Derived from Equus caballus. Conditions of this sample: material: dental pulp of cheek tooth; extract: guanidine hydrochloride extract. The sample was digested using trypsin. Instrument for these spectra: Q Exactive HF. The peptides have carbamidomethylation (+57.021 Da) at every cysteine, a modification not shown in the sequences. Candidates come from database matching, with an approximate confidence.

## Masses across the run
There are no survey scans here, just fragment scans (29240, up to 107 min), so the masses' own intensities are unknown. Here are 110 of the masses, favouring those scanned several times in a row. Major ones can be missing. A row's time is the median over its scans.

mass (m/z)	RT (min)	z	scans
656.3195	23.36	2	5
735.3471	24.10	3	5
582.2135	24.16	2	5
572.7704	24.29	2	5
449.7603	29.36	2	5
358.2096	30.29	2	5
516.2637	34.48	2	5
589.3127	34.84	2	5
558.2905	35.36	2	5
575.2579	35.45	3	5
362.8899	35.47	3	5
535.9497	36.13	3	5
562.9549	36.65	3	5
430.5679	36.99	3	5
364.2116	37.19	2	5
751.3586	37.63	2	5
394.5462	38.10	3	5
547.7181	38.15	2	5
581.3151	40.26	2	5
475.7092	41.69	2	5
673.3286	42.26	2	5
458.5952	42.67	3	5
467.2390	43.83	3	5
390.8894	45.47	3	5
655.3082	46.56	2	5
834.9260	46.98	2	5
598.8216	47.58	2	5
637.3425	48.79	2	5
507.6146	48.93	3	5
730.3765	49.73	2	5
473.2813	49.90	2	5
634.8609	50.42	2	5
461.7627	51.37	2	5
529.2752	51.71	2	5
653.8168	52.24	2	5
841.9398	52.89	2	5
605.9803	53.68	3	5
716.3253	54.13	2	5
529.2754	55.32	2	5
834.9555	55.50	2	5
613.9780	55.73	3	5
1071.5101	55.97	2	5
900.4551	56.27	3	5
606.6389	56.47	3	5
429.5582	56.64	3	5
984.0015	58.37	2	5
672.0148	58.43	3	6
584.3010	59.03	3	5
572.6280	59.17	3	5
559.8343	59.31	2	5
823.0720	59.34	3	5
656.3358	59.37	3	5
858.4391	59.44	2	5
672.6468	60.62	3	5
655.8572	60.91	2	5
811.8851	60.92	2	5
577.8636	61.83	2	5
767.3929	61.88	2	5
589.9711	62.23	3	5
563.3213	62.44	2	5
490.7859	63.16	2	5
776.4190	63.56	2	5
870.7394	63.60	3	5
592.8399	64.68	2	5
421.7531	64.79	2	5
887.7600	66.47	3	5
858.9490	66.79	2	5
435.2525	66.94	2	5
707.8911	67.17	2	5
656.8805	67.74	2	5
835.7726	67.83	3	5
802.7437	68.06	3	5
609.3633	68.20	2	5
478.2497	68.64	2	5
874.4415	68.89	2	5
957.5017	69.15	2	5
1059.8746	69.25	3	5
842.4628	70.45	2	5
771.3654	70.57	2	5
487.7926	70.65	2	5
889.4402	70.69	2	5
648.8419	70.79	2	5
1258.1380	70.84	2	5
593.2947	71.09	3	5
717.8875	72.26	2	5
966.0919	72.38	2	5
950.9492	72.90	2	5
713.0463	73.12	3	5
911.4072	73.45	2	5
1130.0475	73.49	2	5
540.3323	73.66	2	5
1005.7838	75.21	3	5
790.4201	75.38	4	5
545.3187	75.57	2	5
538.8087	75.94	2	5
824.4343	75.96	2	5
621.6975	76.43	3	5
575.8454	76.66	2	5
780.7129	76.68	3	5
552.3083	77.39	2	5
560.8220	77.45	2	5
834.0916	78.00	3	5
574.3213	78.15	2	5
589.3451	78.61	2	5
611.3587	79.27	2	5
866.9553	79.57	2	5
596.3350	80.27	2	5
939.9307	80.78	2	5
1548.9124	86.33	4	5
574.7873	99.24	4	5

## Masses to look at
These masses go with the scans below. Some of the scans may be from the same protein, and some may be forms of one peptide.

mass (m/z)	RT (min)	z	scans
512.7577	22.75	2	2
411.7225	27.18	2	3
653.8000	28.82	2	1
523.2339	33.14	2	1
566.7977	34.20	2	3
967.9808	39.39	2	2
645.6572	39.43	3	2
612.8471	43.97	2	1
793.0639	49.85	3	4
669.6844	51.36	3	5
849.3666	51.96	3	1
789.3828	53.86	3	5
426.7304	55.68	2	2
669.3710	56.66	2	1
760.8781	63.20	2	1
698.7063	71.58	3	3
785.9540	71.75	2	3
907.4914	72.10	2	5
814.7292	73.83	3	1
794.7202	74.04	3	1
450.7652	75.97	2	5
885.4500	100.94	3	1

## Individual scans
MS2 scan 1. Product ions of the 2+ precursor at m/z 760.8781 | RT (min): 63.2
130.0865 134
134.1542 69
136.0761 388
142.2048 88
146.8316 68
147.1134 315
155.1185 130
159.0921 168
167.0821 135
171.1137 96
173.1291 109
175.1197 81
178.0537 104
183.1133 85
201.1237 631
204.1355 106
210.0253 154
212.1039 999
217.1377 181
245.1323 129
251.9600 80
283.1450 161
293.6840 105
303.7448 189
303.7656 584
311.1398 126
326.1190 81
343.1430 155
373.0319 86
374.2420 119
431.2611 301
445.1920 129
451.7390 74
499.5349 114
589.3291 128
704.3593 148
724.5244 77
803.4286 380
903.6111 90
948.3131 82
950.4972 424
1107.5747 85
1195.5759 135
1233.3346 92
Candidate: DIPNMFVDSAGGLGK [almost certain]
Source protein: Erlin-2 (ERLIN2, F6S8T9)
Explained peaks: 130.09 is y1-NH3+, 147.11 is y1+, 201.12 is a2+, 204.14 is y2+, 343.14 is int. PNM, 374.24 is y4+, 431.26 is y5+, 589.33 is y7+, 704.36 is y8+, 803.43 is y9+, 950.50 is y10+, 1195.58 is y12+

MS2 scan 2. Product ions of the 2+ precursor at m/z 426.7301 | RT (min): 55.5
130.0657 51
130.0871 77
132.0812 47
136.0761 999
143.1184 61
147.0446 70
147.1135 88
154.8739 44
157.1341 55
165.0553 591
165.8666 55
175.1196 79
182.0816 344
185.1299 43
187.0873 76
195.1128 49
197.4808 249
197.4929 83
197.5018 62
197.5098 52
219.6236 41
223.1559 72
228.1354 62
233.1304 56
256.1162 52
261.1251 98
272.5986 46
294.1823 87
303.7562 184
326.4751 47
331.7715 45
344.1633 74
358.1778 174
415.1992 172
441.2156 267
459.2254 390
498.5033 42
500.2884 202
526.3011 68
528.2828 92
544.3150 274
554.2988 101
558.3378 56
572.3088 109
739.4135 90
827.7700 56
Candidate: PPYTIVY [highly likely]
Source protein: Glutathione S-transferase (LOC100053249, F6VSN2)
Explained peaks: 136.08 is Imm-Y, 182.08 is y1+, 195.11 is b2+, 358.18 is b3+, 441.22 is b4-H2O+, 459.23 is b4+, 544.32 is a5+, 554.30 is b5-H2O+, 572.31 is b5+

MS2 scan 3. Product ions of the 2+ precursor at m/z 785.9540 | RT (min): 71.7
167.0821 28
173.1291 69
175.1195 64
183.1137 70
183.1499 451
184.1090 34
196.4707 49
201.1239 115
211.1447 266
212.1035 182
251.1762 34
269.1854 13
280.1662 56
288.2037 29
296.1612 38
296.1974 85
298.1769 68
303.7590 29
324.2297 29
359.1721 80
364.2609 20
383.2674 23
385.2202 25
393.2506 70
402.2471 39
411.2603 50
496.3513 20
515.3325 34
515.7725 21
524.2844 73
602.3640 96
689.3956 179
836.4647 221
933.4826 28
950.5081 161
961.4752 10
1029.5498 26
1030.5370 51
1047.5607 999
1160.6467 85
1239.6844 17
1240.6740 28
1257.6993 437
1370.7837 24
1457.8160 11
Candidate: ISLPLPNFSSLNLR [almost certain]
Source protein: Vimentin (VIM, F7B5C4)
Explained peaks: 173.13 is a2+, 175.12 is y1+, 183.11 is b2-H2O+, 183.15 is int. LP-CO, 184.11 is int. PN-CO, 201.12 is b2+, 211.14 is int. LP, 212.10 is int. PN, 280.17 is int. SLP-H2O, 288.20 is y2+, 296.20 is b3-H2O+, 298.18 is int. SLP, 324.23 is int. LPL, 359.17 is int. PNF, 383.27 is a4+, 385.22 is y3-NH3+, 393.25 is b4-H2O+, 402.25 is y3+, 411.26 is b4+, 515.33 is y4+, 515.77 is y9-NH3++, 524.28 is y9++, 602.36 is y5+, 689.40 is y6+, 836.46 is y7+, 933.48 is y8-NH3+, 950.51 is y8+, 1029.55 is y9-H2O+, 1030.54 is y9-NH3+, 1047.56 is y9+, 1160.65 is y10+, 1239.68 is y11-H2O+, 1240.67 is y11-NH3+, 1257.70 is y11+, 1370.78 is y12+, 1457.82 is y13+

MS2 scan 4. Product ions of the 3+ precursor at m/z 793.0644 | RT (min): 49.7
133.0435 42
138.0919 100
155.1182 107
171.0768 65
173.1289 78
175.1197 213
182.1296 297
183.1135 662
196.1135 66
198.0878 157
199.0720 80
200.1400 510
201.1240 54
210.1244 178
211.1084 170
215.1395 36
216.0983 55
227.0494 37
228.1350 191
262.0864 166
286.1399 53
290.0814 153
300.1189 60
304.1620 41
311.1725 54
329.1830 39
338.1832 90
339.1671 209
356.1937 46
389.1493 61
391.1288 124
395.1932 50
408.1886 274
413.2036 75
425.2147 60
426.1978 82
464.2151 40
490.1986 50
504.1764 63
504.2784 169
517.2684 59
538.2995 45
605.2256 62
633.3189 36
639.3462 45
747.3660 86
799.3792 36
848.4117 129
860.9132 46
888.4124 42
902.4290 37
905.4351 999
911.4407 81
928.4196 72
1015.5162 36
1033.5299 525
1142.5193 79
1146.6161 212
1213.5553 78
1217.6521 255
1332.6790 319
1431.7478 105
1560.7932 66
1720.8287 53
Candidate: QVQSLTCEVDALKGTNESLER [almost certain]
Source protein: Vimentin (VIM, F7B5C4)
Explained peaks: 133.04 is Imm-C(cam), 173.13 is int. SL-CO, 175.12 is y1+, 183.11 is int. SL-H2O, 198.09 is int. QS-H2O, 200.14 is a2+, 201.12 is int. SL, 210.12 is b2-H2O+, 211.11 is b2-NH3+, 215.14 is int. LT, 216.10 is int. QS, 228.14 is b2+, 262.09 is int. TC, 286.14 is int. VDA, 290.08 is int. CE, 304.16 is y2+, 311.17 is int. QSL-H2O, 329.18 is int. QSL, 338.18 is b3-H2O+, 339.17 is b3-NH3+, 356.19 is b3+, 389.15 is int. CEV, 391.13 is int. TCE, 425.21 is b4-H2O+, 426.20 is b4-NH3+, 490.20 is int. TCEV, 504.18 is int. CEVD, 504.28 is y4+, 517.27 is y9++, 538.30 is b5-H2O+, 633.32 is y5+, 639.35 is b6-H2O+, 747.37 is y6+, 799.38 is b7-H2O+, 848.41 is y7+, 860.91 is y15++, 888.41 is y8-NH3+, 902.43 is y16-H2O++, 905.44 is y8+, 911.44 is y16++, 928.42 is b8-H2O+, 1015.52 is y9-H2O+, 1033.53 is y9+, 1142.52 is b10-H2O+, 1146.62 is y10+, 1213.56 is b11-H2O+, 1217.65 is y11+, 1332.68 is y12+, 1431.75 is y13+, 1560.79 is y14+, 1720.83 is y15+

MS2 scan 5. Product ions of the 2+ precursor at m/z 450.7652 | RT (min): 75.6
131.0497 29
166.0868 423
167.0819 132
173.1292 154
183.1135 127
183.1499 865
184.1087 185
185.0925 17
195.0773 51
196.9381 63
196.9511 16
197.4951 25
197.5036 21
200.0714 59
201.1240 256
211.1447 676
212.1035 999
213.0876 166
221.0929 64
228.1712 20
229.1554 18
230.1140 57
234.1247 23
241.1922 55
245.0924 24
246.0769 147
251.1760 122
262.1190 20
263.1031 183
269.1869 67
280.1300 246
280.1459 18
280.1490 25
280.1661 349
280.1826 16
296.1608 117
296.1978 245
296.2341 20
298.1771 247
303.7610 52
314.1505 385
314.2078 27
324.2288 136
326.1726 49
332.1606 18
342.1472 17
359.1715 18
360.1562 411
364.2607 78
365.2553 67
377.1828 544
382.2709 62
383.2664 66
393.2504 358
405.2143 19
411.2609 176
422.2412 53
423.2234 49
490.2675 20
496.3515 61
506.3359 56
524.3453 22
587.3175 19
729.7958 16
Compared with scan 3, the neutral mass is about 670.38 Da lighter. The peaks in common include that scan's b2+ and b4+. Moved by the same mass: that scan's y7+ to 166.09 (y1+ here), y8+ to 280.13 (y2+ here), y9+ to 377.18 (y3+ here), y10+ to 490.27 (y4+ here), y11+ to 587.32 (y5+ here).
Candidate: ISLPLPNF [almost certain]
Source protein: Vimentin (VIM, F7B5C4)
Explained peaks: 166.09 is y1+, 173.13 is a2+, 183.11 is b2-H2O+, 201.12 is b2+, 262.12 is y2-H2O+, 263.10 is y2-NH3+, 280.13 is y2+, 280.17 is int. SLP-H2O, 296.20 is b3-H2O+, 298.18 is int. SLP, 314.21 is b3+, 324.23 is int. LPL, 359.17 is y3-H2O+, 360.16 is y3-NH3+, 377.18 is y3+, 383.27 is a4+, 393.25 is b4-H2O+, 411.26 is b4+, 422.24 is int. PLPN, 490.27 is y4+, 496.35 is a5+, 506.34 is b5-H2O+, 524.35 is b5+, 587.32 is y5+

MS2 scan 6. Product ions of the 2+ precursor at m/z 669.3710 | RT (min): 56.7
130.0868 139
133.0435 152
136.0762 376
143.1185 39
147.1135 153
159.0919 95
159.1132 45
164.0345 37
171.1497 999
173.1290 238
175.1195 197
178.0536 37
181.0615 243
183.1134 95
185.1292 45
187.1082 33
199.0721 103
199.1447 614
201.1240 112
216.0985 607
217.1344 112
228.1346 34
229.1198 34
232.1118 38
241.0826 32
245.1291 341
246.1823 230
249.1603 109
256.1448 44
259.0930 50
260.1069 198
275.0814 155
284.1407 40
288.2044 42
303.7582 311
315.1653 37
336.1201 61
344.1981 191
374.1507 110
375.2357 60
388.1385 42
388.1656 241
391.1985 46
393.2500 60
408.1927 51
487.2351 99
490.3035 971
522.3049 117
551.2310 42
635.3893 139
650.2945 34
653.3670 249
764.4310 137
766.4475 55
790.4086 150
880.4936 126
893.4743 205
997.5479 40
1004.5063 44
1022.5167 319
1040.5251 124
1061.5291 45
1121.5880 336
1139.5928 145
Candidate: VVVCNLYPFVK [almost certain]
Source protein: Bifunctional purine biosynthesis protein ATIC (ATIC, F7C555)
Explained peaks: 130.09 is y1-NH3+, 133.04 is Imm-C(cam), 136.08 is Imm-Y, 147.11 is y1+, 171.15 is a2+, 199.14 is b2+, 217.13 is int. PF-CO, 228.13 is int. NL, 232.11 is int. VC-CO, 245.13 is int. PF, 246.18 is y2+, 260.11 is int. VC, 275.08 is int. CN, 344.20 is int. PFV, 374.15 is int. VCN, 388.17 is int. CNL, 391.20 is int. NLY, 393.25 is y3+, 408.19 is int. YPF, 487.24 is int. VCNL, 490.30 is y4+, 551.23 is int. CNLY, 653.37 is y5+, 766.45 is y6+, 880.49 is y7+, 1040.53 is y8+, 1139.59 is y9+
Looks chimeric with: SQVEEELFSLR (2+, m/z 668.85): 175.12 is y1+, 216.10 is b2+, 288.20 is y2+, 315.17 is b3+, 375.24 is y3+, 522.30 is y4+, 635.39 is y5+, 764.43 is y6+, 893.47 is y7+, 1022.52 is y8+, 1121.59 is y9+

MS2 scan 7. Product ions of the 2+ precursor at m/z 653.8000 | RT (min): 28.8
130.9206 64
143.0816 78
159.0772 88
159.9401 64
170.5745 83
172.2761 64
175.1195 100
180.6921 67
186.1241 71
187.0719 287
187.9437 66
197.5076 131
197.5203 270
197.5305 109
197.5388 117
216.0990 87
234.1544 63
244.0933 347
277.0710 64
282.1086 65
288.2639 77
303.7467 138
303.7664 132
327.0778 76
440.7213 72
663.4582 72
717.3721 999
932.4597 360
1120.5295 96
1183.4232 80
Candidate: GEGMSQPATICR [highly likely]
Source protein: Fumarylacetoacetase (FAH, A0A9L0TTK0)
Explained peaks: 159.08 is a2+, 175.12 is y1+, 187.07 is b2+, 216.10 is a3+, 244.09 is b3+, 717.37 is y6+, 932.46 is y8+, 1120.53 is y10+

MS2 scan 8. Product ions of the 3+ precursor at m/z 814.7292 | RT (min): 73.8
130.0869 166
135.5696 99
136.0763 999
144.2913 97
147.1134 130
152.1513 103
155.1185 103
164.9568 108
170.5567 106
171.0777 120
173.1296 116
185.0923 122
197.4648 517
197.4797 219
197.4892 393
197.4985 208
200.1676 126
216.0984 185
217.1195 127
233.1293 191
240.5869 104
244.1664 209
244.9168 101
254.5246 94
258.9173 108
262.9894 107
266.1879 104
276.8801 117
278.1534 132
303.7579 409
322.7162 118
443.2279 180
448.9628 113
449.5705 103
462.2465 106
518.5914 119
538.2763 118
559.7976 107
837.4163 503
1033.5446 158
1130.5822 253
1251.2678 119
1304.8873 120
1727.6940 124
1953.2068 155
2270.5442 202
Candidate: SQEDPYLSIYDPPVPDFTVMK at M+1 [highly likely]
Source protein: Mannose-6-phosphate isomerase (MPI, A0A9L0S621)
Explained peaks: 130.09 is y1-NH3+, 136.08 is Imm-Y, 147.11 is y1+, 216.10 is b2+, 278.15 is y2+, 837.42 is y7+, 1033.54 is y9+, 1130.58 is y10+

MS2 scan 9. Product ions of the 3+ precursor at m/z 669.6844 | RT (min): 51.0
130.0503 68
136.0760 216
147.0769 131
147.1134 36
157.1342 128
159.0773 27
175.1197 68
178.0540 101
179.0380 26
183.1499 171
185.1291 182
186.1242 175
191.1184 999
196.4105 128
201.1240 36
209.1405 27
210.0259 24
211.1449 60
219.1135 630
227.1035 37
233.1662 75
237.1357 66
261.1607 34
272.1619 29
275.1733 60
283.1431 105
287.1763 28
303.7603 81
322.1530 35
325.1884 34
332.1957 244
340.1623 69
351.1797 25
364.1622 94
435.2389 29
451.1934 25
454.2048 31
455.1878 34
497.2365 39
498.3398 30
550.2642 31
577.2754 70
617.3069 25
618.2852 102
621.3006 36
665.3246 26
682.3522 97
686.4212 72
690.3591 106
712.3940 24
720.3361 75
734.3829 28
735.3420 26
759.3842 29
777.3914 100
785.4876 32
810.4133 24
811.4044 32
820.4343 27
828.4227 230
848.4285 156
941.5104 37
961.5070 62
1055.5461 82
Candidate: AFLASPEHVNLPINGN(deam)GKQ [more likely than not]; or AFLASPEHVNLPIN(deam)GNGKQ [less likely]
These differ only in where the modification sits.
Source protein: Glutathione S-transferase (LOC100053249, F6VSN2)
Explained peaks (first sequence): 130.05 is y1-NH3+, 147.08 is y1+, 157.13 is int. LA-CO, 159.08 is int. AS, 183.15 is int. LP-CO, 185.13 is int. LA, 186.12 is int. GK, 191.12 is a2+, 209.14 is int. HV-CO, 211.14 is int. LP, 219.11 is b2+, 227.10 is int. PE, 233.17 is int. FL-CO, 237.14 is int. HV, 261.16 is int. FL, 272.16 is int. LAS, 275.17 is y2+, 325.19 is int. NLP, 332.20 is b3+, 351.18 is int. HVN, 364.16 is int. PEH, 451.19 is int. SPEH, 497.24 is int. PINGN(deam), 577.28 is int. PEHVN, 618.29 is y6+, 690.36 is int. PEHVNL, 759.38 is y14++, 811.40 is y8-NH3+, 828.42 is y8+, 941.51 is y9+, 1055.55 is y10+

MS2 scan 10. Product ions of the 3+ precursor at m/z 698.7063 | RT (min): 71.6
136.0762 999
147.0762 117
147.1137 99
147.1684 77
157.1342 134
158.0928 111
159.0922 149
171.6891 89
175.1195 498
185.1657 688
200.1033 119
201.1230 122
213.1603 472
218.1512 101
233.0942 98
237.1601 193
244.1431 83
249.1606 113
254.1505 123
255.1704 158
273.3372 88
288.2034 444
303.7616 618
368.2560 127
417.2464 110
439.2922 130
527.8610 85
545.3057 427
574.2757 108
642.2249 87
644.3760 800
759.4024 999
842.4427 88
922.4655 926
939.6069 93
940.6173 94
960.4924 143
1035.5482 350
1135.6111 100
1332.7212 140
Candidate: VILGMM(ox)TPTVLYDVQELR [about even]; or VILGM(ox)MTPTVLYDVQELR [about even]
These differ only in where the modification sits.
Source protein: Annexin (ANXA4, F6S9R7)
Explained peaks (first sequence): 136.08 is Imm-Y, 158.09 is y1-NH3+, 175.12 is y1+, 185.17 is a2+, 201.12 is int. TV, 213.16 is b2+, 288.20 is y2+, 417.25 is y3+, 545.31 is y4+, 644.38 is y5+, 759.40 is y6+, 922.47 is y7+, 960.49 is b9+, 1035.55 is y8+, 1332.72 is y11+

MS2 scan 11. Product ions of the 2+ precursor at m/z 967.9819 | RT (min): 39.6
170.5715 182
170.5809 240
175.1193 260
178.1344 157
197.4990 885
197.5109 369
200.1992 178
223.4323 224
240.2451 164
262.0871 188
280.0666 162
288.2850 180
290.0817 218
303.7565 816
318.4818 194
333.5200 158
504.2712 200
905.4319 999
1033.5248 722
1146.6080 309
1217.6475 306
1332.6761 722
Against scan 4, the neutral mass is about 442.22 Da lighter. The peaks in common include scan 4's y1+, y4+, y8+, y9+, y10+, y11+ and y12+.
Candidate: LTCEVDALKGTNESLER [highly likely]
Source protein: Vimentin (VIM, F7B5C4)
Explained peaks: 175.12 is y1+, 262.09 is int. TC, 290.08 is int. CE, 504.27 is y4+, 905.43 is y8+, 1033.52 is y9+, 1146.61 is y10+, 1217.65 is y11+, 1332.68 is y12+

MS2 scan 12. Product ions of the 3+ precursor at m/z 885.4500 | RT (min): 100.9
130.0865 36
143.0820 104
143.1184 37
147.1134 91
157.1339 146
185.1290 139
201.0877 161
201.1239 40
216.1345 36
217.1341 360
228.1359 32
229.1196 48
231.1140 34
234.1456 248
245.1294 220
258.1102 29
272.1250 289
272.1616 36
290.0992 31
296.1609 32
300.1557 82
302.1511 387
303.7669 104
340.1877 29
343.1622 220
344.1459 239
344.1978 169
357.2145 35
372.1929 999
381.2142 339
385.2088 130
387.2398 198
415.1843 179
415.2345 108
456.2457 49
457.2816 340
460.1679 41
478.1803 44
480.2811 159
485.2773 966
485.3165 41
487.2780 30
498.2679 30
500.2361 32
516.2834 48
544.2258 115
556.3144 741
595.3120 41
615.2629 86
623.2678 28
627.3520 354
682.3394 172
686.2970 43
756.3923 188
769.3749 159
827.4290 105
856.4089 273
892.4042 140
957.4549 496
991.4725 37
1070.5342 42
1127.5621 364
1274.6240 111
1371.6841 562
Candidate: (pyro)-QFLLAAEAIDDIPFGITSSSDVFSK [almost certain]
Source protein: Protein disulfide-isomerase (P4HB, F7B821)
Explained peaks: 130.09 is y1-NH3+, 143.08 is int. AA, 147.11 is y1+, 157.13 is int. LA-CO, 185.13 is int. LA, 201.09 is int. AE, 201.12 is int. ID-CO, 216.13 is y2-H2O+, 217.13 is int. PF-CO, 229.12 is int. ID, 231.11 is a2+, 234.15 is y2+, 245.13 is int. PF, 272.13 is int. AAE, 272.16 is int. GIT, 290.10 is int. SSD, 300.16 is int. AID, 302.15 is int. PFG, 343.16 is int. AAEA, 344.15 is int. IDD, 344.20 is a3+, 372.19 is b3+, 381.21 is y3+, 385.21 is int. LAAE, 415.18 is int. AIDD, 415.23 is int. IPFG, 457.28 is a4+, 480.28 is y4+, 485.28 is b4+, 516.28 is int. PFGIT, 556.31 is b5+, 595.31 is y5+, 627.35 is b6+, 682.34 is y6+, 756.39 is b7+, 769.37 is y7+, 827.43 is b8+, 856.41 is y8+, 957.45 is y9+, 1070.53 is y10+, 1127.56 is y11+, 1274.62 is y12+, 1371.68 is y13+

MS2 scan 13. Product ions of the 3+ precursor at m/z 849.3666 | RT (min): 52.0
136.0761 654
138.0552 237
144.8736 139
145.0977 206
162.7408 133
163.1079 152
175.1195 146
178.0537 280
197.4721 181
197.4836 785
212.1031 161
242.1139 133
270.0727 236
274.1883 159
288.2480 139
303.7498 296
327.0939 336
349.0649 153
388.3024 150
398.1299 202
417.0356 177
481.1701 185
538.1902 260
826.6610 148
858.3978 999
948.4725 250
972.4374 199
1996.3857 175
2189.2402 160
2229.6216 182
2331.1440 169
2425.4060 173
Candidate: NGNYCVLQMDQSYNPDENEVR at M+1 [about even]
Source protein: Bifunctional purine biosynthesis protein ATIC (ATIC, F7C555), if the peptide is right
Explained peaks: 136.08 is Imm-Y, 175.12 is y1+, 274.19 is y2+, 858.40 is y7+, 972.44 is y8+

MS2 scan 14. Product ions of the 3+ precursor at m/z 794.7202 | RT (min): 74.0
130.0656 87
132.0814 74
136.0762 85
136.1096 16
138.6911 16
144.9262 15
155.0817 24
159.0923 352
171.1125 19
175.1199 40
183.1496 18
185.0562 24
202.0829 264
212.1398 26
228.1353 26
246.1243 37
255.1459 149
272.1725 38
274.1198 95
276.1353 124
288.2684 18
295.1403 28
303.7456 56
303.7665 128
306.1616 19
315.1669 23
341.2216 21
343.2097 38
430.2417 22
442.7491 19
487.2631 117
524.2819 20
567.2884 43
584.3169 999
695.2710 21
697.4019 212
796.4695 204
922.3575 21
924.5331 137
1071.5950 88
Candidate: GPGVATDGSGTPEPTSPTSTPSAGPR at M+1 [about even]
Source protein: t-SNARE domain containing 1 (TSNARE1, A0A3Q2LAK1), if the peptide is right
Explained peaks: 155.08 is b2+, 175.12 is y1+, 202.08 is int. GSG, 228.14 is int. GVA, 255.15 is y2-NH3+, 272.17 is y2+, 487.26 is y5+, 567.29 is y6-NH3+, 584.32 is y6+

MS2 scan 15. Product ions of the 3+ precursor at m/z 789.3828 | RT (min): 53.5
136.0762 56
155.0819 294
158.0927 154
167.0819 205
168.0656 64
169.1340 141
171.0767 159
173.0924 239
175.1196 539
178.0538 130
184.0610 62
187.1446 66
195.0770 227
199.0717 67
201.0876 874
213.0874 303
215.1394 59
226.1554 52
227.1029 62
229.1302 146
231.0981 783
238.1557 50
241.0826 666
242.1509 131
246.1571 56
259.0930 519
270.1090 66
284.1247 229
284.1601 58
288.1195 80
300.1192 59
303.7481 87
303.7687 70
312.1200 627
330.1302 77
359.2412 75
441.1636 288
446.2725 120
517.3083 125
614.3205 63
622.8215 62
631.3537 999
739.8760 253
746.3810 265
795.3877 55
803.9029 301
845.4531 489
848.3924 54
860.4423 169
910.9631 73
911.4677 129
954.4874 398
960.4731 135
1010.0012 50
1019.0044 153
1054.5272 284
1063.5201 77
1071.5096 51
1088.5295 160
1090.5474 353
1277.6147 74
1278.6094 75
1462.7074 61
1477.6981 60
Candidate: EEAESTLQSFRQDVDNASLAR [almost certain]
Source protein: Vimentin (VIM, F7B5C4)
Explained peaks: 158.09 is y1-NH3+, 173.09 is int. EA-CO, 175.12 is y1+, 187.14 is int. TL-CO, 201.09 is int. EA, 215.14 is int. TL, 229.13 is y2-NH3+, 231.10 is a2+, 241.08 is b2-H2O+, 242.15 is int. LQ, 246.16 is y2+, 259.09 is b2+, 270.11 is int. AES-H2O, 288.12 is int. AES, 312.12 is b3-H2O+, 330.13 is b3+, 359.24 is y3+, 441.16 is b4-H2O+, 446.27 is y4+, 517.31 is y5+, 614.32 is y6-NH3+, 622.82 is y11++, 631.35 is y6+, 739.88 is y13++, 746.38 is y7+, 795.39 is y14-NH3++, 803.90 is y14++, 845.45 is y8+, 860.44 is y15++, 910.96 is y16++, 911.47 is y16++ isotope, 954.49 is y17++, 960.47 is y9+, 1010.00 is y18-H2O++, 1019.00 is y18++, 1054.53 is y19++, 1071.51 is y10-NH3+, 1088.53 is y10+, 1278.61 is b11+

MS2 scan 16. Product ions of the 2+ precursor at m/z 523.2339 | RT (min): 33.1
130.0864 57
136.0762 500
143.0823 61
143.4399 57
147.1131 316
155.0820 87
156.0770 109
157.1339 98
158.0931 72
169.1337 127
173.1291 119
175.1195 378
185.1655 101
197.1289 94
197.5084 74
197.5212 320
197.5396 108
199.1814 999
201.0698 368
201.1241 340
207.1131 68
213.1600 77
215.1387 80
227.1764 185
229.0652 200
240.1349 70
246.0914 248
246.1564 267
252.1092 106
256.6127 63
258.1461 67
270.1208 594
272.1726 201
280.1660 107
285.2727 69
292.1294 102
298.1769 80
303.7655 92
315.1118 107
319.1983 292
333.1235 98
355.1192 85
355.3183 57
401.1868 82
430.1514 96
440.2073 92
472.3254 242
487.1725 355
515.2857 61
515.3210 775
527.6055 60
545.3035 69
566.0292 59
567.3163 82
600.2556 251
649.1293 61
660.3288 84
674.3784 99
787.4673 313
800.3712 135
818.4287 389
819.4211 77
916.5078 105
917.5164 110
Candidate: MNSLLGCHN [almost certain]
Source protein: Hemopexin (HPX, F6X1I8)
Explained peaks: 229.07 is b2-NH3+, 246.09 is b2+, 252.11 is y2-H2O+, 270.12 is y2+, 315.11 is b3-H2O+, 333.12 is b3+, 430.15 is y3+, 487.17 is y4+, 600.26 is y5+, 800.37 is y7+

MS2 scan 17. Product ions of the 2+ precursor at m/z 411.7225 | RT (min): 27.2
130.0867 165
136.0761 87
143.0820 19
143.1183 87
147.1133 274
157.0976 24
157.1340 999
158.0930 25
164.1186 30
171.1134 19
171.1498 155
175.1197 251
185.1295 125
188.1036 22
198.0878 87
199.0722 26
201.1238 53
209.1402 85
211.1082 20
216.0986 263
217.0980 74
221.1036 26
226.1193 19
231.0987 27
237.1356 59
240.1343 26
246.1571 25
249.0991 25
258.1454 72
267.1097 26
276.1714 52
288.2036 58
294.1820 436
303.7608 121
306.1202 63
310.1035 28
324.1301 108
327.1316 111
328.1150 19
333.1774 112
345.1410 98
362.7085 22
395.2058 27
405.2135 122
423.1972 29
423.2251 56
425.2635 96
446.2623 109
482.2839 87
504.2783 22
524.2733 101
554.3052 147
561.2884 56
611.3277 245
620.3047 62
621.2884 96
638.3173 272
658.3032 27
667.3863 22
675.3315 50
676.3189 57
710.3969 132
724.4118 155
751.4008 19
Candidate: AINTEFK [almost certain]
Source protein: Vimentin (VIM, F7B5C4)
Explained peaks: 130.09 is y1-NH3+, 147.11 is y1+, 157.13 is a2+, 185.13 is b2+, 188.10 is int. NT-CO, 198.09 is int. NT-H2O, 216.10 is int. NT, 231.10 is int. TE, 276.17 is y2-H2O+, 294.18 is y2+, 327.13 is int. NTE-H2O, 345.14 is int. NTE, 405.21 is y3-H2O+, 423.23 is y3+, 524.27 is y4+, 620.30 is y5-H2O+, 621.29 is y5-NH3+, 638.32 is y5+, 751.40 is y6+

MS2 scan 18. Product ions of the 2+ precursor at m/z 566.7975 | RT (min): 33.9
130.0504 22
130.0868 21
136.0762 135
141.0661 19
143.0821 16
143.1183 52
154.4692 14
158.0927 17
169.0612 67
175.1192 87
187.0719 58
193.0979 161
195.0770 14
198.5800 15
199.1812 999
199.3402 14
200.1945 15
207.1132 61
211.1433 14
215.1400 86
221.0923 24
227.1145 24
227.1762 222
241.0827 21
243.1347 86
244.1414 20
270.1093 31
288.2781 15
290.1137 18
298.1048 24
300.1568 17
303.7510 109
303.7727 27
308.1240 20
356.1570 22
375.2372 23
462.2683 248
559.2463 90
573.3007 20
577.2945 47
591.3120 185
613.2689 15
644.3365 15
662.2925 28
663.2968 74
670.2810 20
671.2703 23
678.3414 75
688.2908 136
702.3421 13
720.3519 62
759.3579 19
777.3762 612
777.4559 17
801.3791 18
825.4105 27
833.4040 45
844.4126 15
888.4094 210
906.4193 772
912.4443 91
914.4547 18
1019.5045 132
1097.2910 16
Candidate: LLEGEESRIS [almost certain]
Source protein: Vimentin (VIM, F7B5C4)
Explained peaks: 169.06 is int. EG-H2O, 187.07 is int. EG, 199.18 is a2+, 215.14 is int. LE-CO, 227.18 is b2+, 243.13 is int. LE, 244.14 is int. SR, 300.16 is int. LEG, 375.24 is y3+, 462.27 is y4+, 573.30 is y5-H2O+, 591.31 is y5+, 702.34 is y6-H2O+, 720.35 is y6+, 777.38 is y7+, 888.41 is y8-H2O+, 906.42 is y8+, 914.45 is b8+, 1019.50 is y9+

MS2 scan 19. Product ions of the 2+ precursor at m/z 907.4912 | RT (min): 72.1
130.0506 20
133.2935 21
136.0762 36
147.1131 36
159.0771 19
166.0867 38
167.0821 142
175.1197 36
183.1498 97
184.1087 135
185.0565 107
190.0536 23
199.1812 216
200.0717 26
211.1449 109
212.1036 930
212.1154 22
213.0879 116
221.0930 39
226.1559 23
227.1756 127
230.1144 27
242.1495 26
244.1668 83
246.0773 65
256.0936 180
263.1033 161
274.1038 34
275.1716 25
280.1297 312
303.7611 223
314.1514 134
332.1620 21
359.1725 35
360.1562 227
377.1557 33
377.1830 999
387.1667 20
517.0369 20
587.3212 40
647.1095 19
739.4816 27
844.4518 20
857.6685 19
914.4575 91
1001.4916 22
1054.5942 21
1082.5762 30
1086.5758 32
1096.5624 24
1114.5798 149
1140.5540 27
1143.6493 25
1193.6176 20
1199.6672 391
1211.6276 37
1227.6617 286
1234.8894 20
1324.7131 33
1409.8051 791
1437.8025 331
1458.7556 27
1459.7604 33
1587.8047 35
Against scan 18, this peptide measures about 681.39 Da heavier. Recurring here: that scan's b2+ and b8+. Moved by the same mass: scan 18's y4+ to 1143.65 (y10+ here), y7+ to 1458.76 (y13+ here), y8+ to 1587.80 (y14+ here).
Candidate: LLEGEESRISLPLPNF [almost certain]
Source protein: Vimentin (VIM, F7B5C4)
Explained peaks: 166.09 is y1+, 183.15 is int. LP-CO, 184.11 is int. PN-CO, 199.18 is a2+, 211.14 is int. LP, 212.10 is int. PN, 227.18 is b2+, 263.10 is y2-NH3+, 280.13 is y2+, 359.17 is y3-H2O+, 360.16 is y3-NH3+, 377.18 is y3+, 587.32 is y5+, 914.46 is b8+, 1086.58 is a10+, 1096.56 is b10-H2O+, 1114.58 is b10+, 1143.65 is y10+, 1199.67 is a11+, 1227.66 is b11+, 1324.71 is b12+, 1409.81 is a13+, 1437.80 is b13+, 1458.76 is y13+, 1459.76 is y13+ isotope, 1587.80 is y14+

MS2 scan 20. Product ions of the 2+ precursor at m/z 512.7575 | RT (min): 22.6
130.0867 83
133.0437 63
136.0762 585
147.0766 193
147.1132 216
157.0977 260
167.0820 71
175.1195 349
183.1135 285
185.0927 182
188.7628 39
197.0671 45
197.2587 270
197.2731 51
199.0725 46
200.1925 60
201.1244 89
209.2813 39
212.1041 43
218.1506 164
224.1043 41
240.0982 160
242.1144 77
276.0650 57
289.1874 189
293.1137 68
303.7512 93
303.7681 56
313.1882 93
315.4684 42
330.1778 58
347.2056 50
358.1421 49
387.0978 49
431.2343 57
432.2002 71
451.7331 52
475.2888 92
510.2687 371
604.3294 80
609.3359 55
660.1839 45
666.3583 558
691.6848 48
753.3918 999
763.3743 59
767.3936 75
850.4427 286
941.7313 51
Candidate: SSPSGVYATR [almost certain]
Source protein: Vimentin (VIM, F7B5C4)
Explained peaks: 136.08 is Imm-Y, 147.08 is a2+, 157.10 is int. GV, 167.08 is int. SP-H2O, 175.12 is y1+, 185.09 is int. SP, 224.10 is int. PSG-H2O, 242.11 is int. PSG, 330.18 is y3-NH3+, 347.21 is y3+, 510.27 is y4+, 609.34 is y5+, 666.36 is y6+, 753.39 is y7+, 850.44 is y8+

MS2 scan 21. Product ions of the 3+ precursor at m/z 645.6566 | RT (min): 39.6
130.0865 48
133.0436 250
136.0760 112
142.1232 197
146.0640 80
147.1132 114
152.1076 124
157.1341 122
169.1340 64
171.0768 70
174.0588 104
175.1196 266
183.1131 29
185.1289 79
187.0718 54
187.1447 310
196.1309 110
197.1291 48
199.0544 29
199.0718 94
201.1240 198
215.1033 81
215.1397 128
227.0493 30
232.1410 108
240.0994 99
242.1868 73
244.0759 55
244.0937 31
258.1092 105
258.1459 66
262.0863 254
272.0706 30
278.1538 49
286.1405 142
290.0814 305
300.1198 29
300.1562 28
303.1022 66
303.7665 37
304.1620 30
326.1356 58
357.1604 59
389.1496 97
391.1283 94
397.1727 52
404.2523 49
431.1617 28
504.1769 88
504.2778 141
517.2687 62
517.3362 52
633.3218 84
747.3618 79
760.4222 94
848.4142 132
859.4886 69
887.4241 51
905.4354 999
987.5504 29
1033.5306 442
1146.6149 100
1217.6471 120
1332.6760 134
The same neutral mass as scan 11, at another charge and at about the same time. Shared peaks include scan 11's y1+, y4+, y8+, y9+, y10+, y11+ and y12+.
Candidate: LTCEVDALKGTNESLER [almost certain]
Source protein: Vimentin (VIM, F7B5C4)
Explained peaks: 133.04 is Imm-C(cam), 157.13 is int. AL-CO, 175.12 is y1+, 183.11 is int. SL-H2O, 185.13 is int. AL, 187.07 is int. DA, 187.14 is a2+, 197.13 is b2-H2O+, 201.12 is int. SL, 215.10 is int. VD, 215.14 is b2+, 242.19 is int. LK, 244.08 is int. TC-H2O, 244.09 is int. NE, 262.09 is int. TC, 272.07 is int. CE-H2O, 286.14 is int. VDA, 290.08 is int. CE, 300.16 is int. DAL, 304.16 is y2+, 357.16 is b3-H2O+, 389.15 is int. CEV, 391.13 is int. TCE, 504.18 is int. CEVD, 504.28 is y4+, 517.27 is y9++, 633.32 is y5+, 747.36 is y6+, 848.41 is y7+, 887.42 is y8-H2O+, 905.44 is y8+, 1033.53 is y9+, 1146.61 is y10+, 1217.65 is y11+, 1332.68 is y12+

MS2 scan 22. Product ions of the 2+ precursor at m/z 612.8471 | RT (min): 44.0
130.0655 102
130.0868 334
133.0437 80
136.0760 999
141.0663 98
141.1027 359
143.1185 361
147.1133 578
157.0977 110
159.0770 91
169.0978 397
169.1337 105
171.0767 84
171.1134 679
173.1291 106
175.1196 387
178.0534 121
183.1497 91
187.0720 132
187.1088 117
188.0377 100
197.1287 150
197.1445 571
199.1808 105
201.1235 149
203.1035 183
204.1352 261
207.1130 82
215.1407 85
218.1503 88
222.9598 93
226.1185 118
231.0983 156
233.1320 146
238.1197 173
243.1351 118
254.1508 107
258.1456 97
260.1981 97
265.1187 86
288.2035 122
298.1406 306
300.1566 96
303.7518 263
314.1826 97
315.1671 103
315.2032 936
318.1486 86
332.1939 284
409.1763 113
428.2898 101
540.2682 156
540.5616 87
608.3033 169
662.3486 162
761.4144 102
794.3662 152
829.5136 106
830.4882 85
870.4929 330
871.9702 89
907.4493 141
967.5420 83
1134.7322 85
Candidate: LGSPAEIEIPAK [almost certain]
Source protein: MICOS complex subunit (APOOL, F6Y0U3)
Explained peaks: 130.09 is y1-NH3+, 143.12 is a2+, 147.11 is y1+, 171.11 is b2+, 201.12 is y2-NH3+, 218.15 is y2+, 258.15 is b3+, 298.14 is int. PAE, 315.20 is y3+, 428.29 is y4+, 540.27 is int. PAEIE, 870.49 is y8+, 967.54 is y9+

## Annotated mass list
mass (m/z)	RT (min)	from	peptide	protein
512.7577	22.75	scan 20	SSPSGVYATR	VIM
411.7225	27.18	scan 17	AINTEFK	VIM
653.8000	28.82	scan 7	GEGMSQPATICR	FAH
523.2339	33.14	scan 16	MNSLLGCHN	HPX
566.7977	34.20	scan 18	LLEGEESRIS	VIM
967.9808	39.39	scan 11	LTCEVDALKGTNESLER	VIM
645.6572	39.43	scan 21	LTCEVDALKGTNESLER	VIM
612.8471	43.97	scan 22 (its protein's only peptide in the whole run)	LGSPAEIEIPAK	APOOL (rests on one peptide)
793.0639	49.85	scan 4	QVQSLTCEVDALKGTNESLER	VIM
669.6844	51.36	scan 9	AFLASPEHVNLPINGN(deam)GKQ (site uncertain)	Glutathione S-transferase (F6VSN2)
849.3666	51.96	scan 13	NGNYCVLQMDQSYNPDENEVR at M+1 (uncertain)	ATIC, if the peptide is right
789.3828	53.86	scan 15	EEAESTLQSFRQDVDNASLAR	VIM
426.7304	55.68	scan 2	PPYTIVY	Glutathione S-transferase (F6VSN2)
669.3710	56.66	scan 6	VVVCNLYPFVK	ATIC
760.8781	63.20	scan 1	DIPNMFVDSAGGLGK	ERLIN2
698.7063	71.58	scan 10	VILGMM(ox)TPTVLYDVQELR (site uncertain)	ANXA4
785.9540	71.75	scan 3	ISLPLPNFSSLNLR	VIM
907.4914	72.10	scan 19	LLEGEESRISLPLPNF	VIM
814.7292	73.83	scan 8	SQEDPYLSIYDPPVPDFTVMK at M+1	MPI
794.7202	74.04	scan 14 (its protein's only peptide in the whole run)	GPGVATDGSGTPEPTSPTSTPSAGPR at M+1 (uncertain)	TSNARE1, if the peptide is right (rests on one peptide)
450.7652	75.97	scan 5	ISLPLPNF	VIM
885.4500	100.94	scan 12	(pyro)-QFLLAAEAIDDIPFGITSSSDVFSK	P4HB

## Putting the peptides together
- Scans 2 and 9: 2 peptides of Glutathione S-transferase (LOC100053249, F6VSN2). These scans cover residues 12-18 and 202-220 of its 220 residues.
- Scans 3, 4, 5, 11, 15, 17, 18, 19, 20 and 21: 9 peptides of Vimentin (VIM, F7B5C4). These scans cover residues 55-64, 91-97, 197-217, 322-342 and 403-424 of its 471 residues.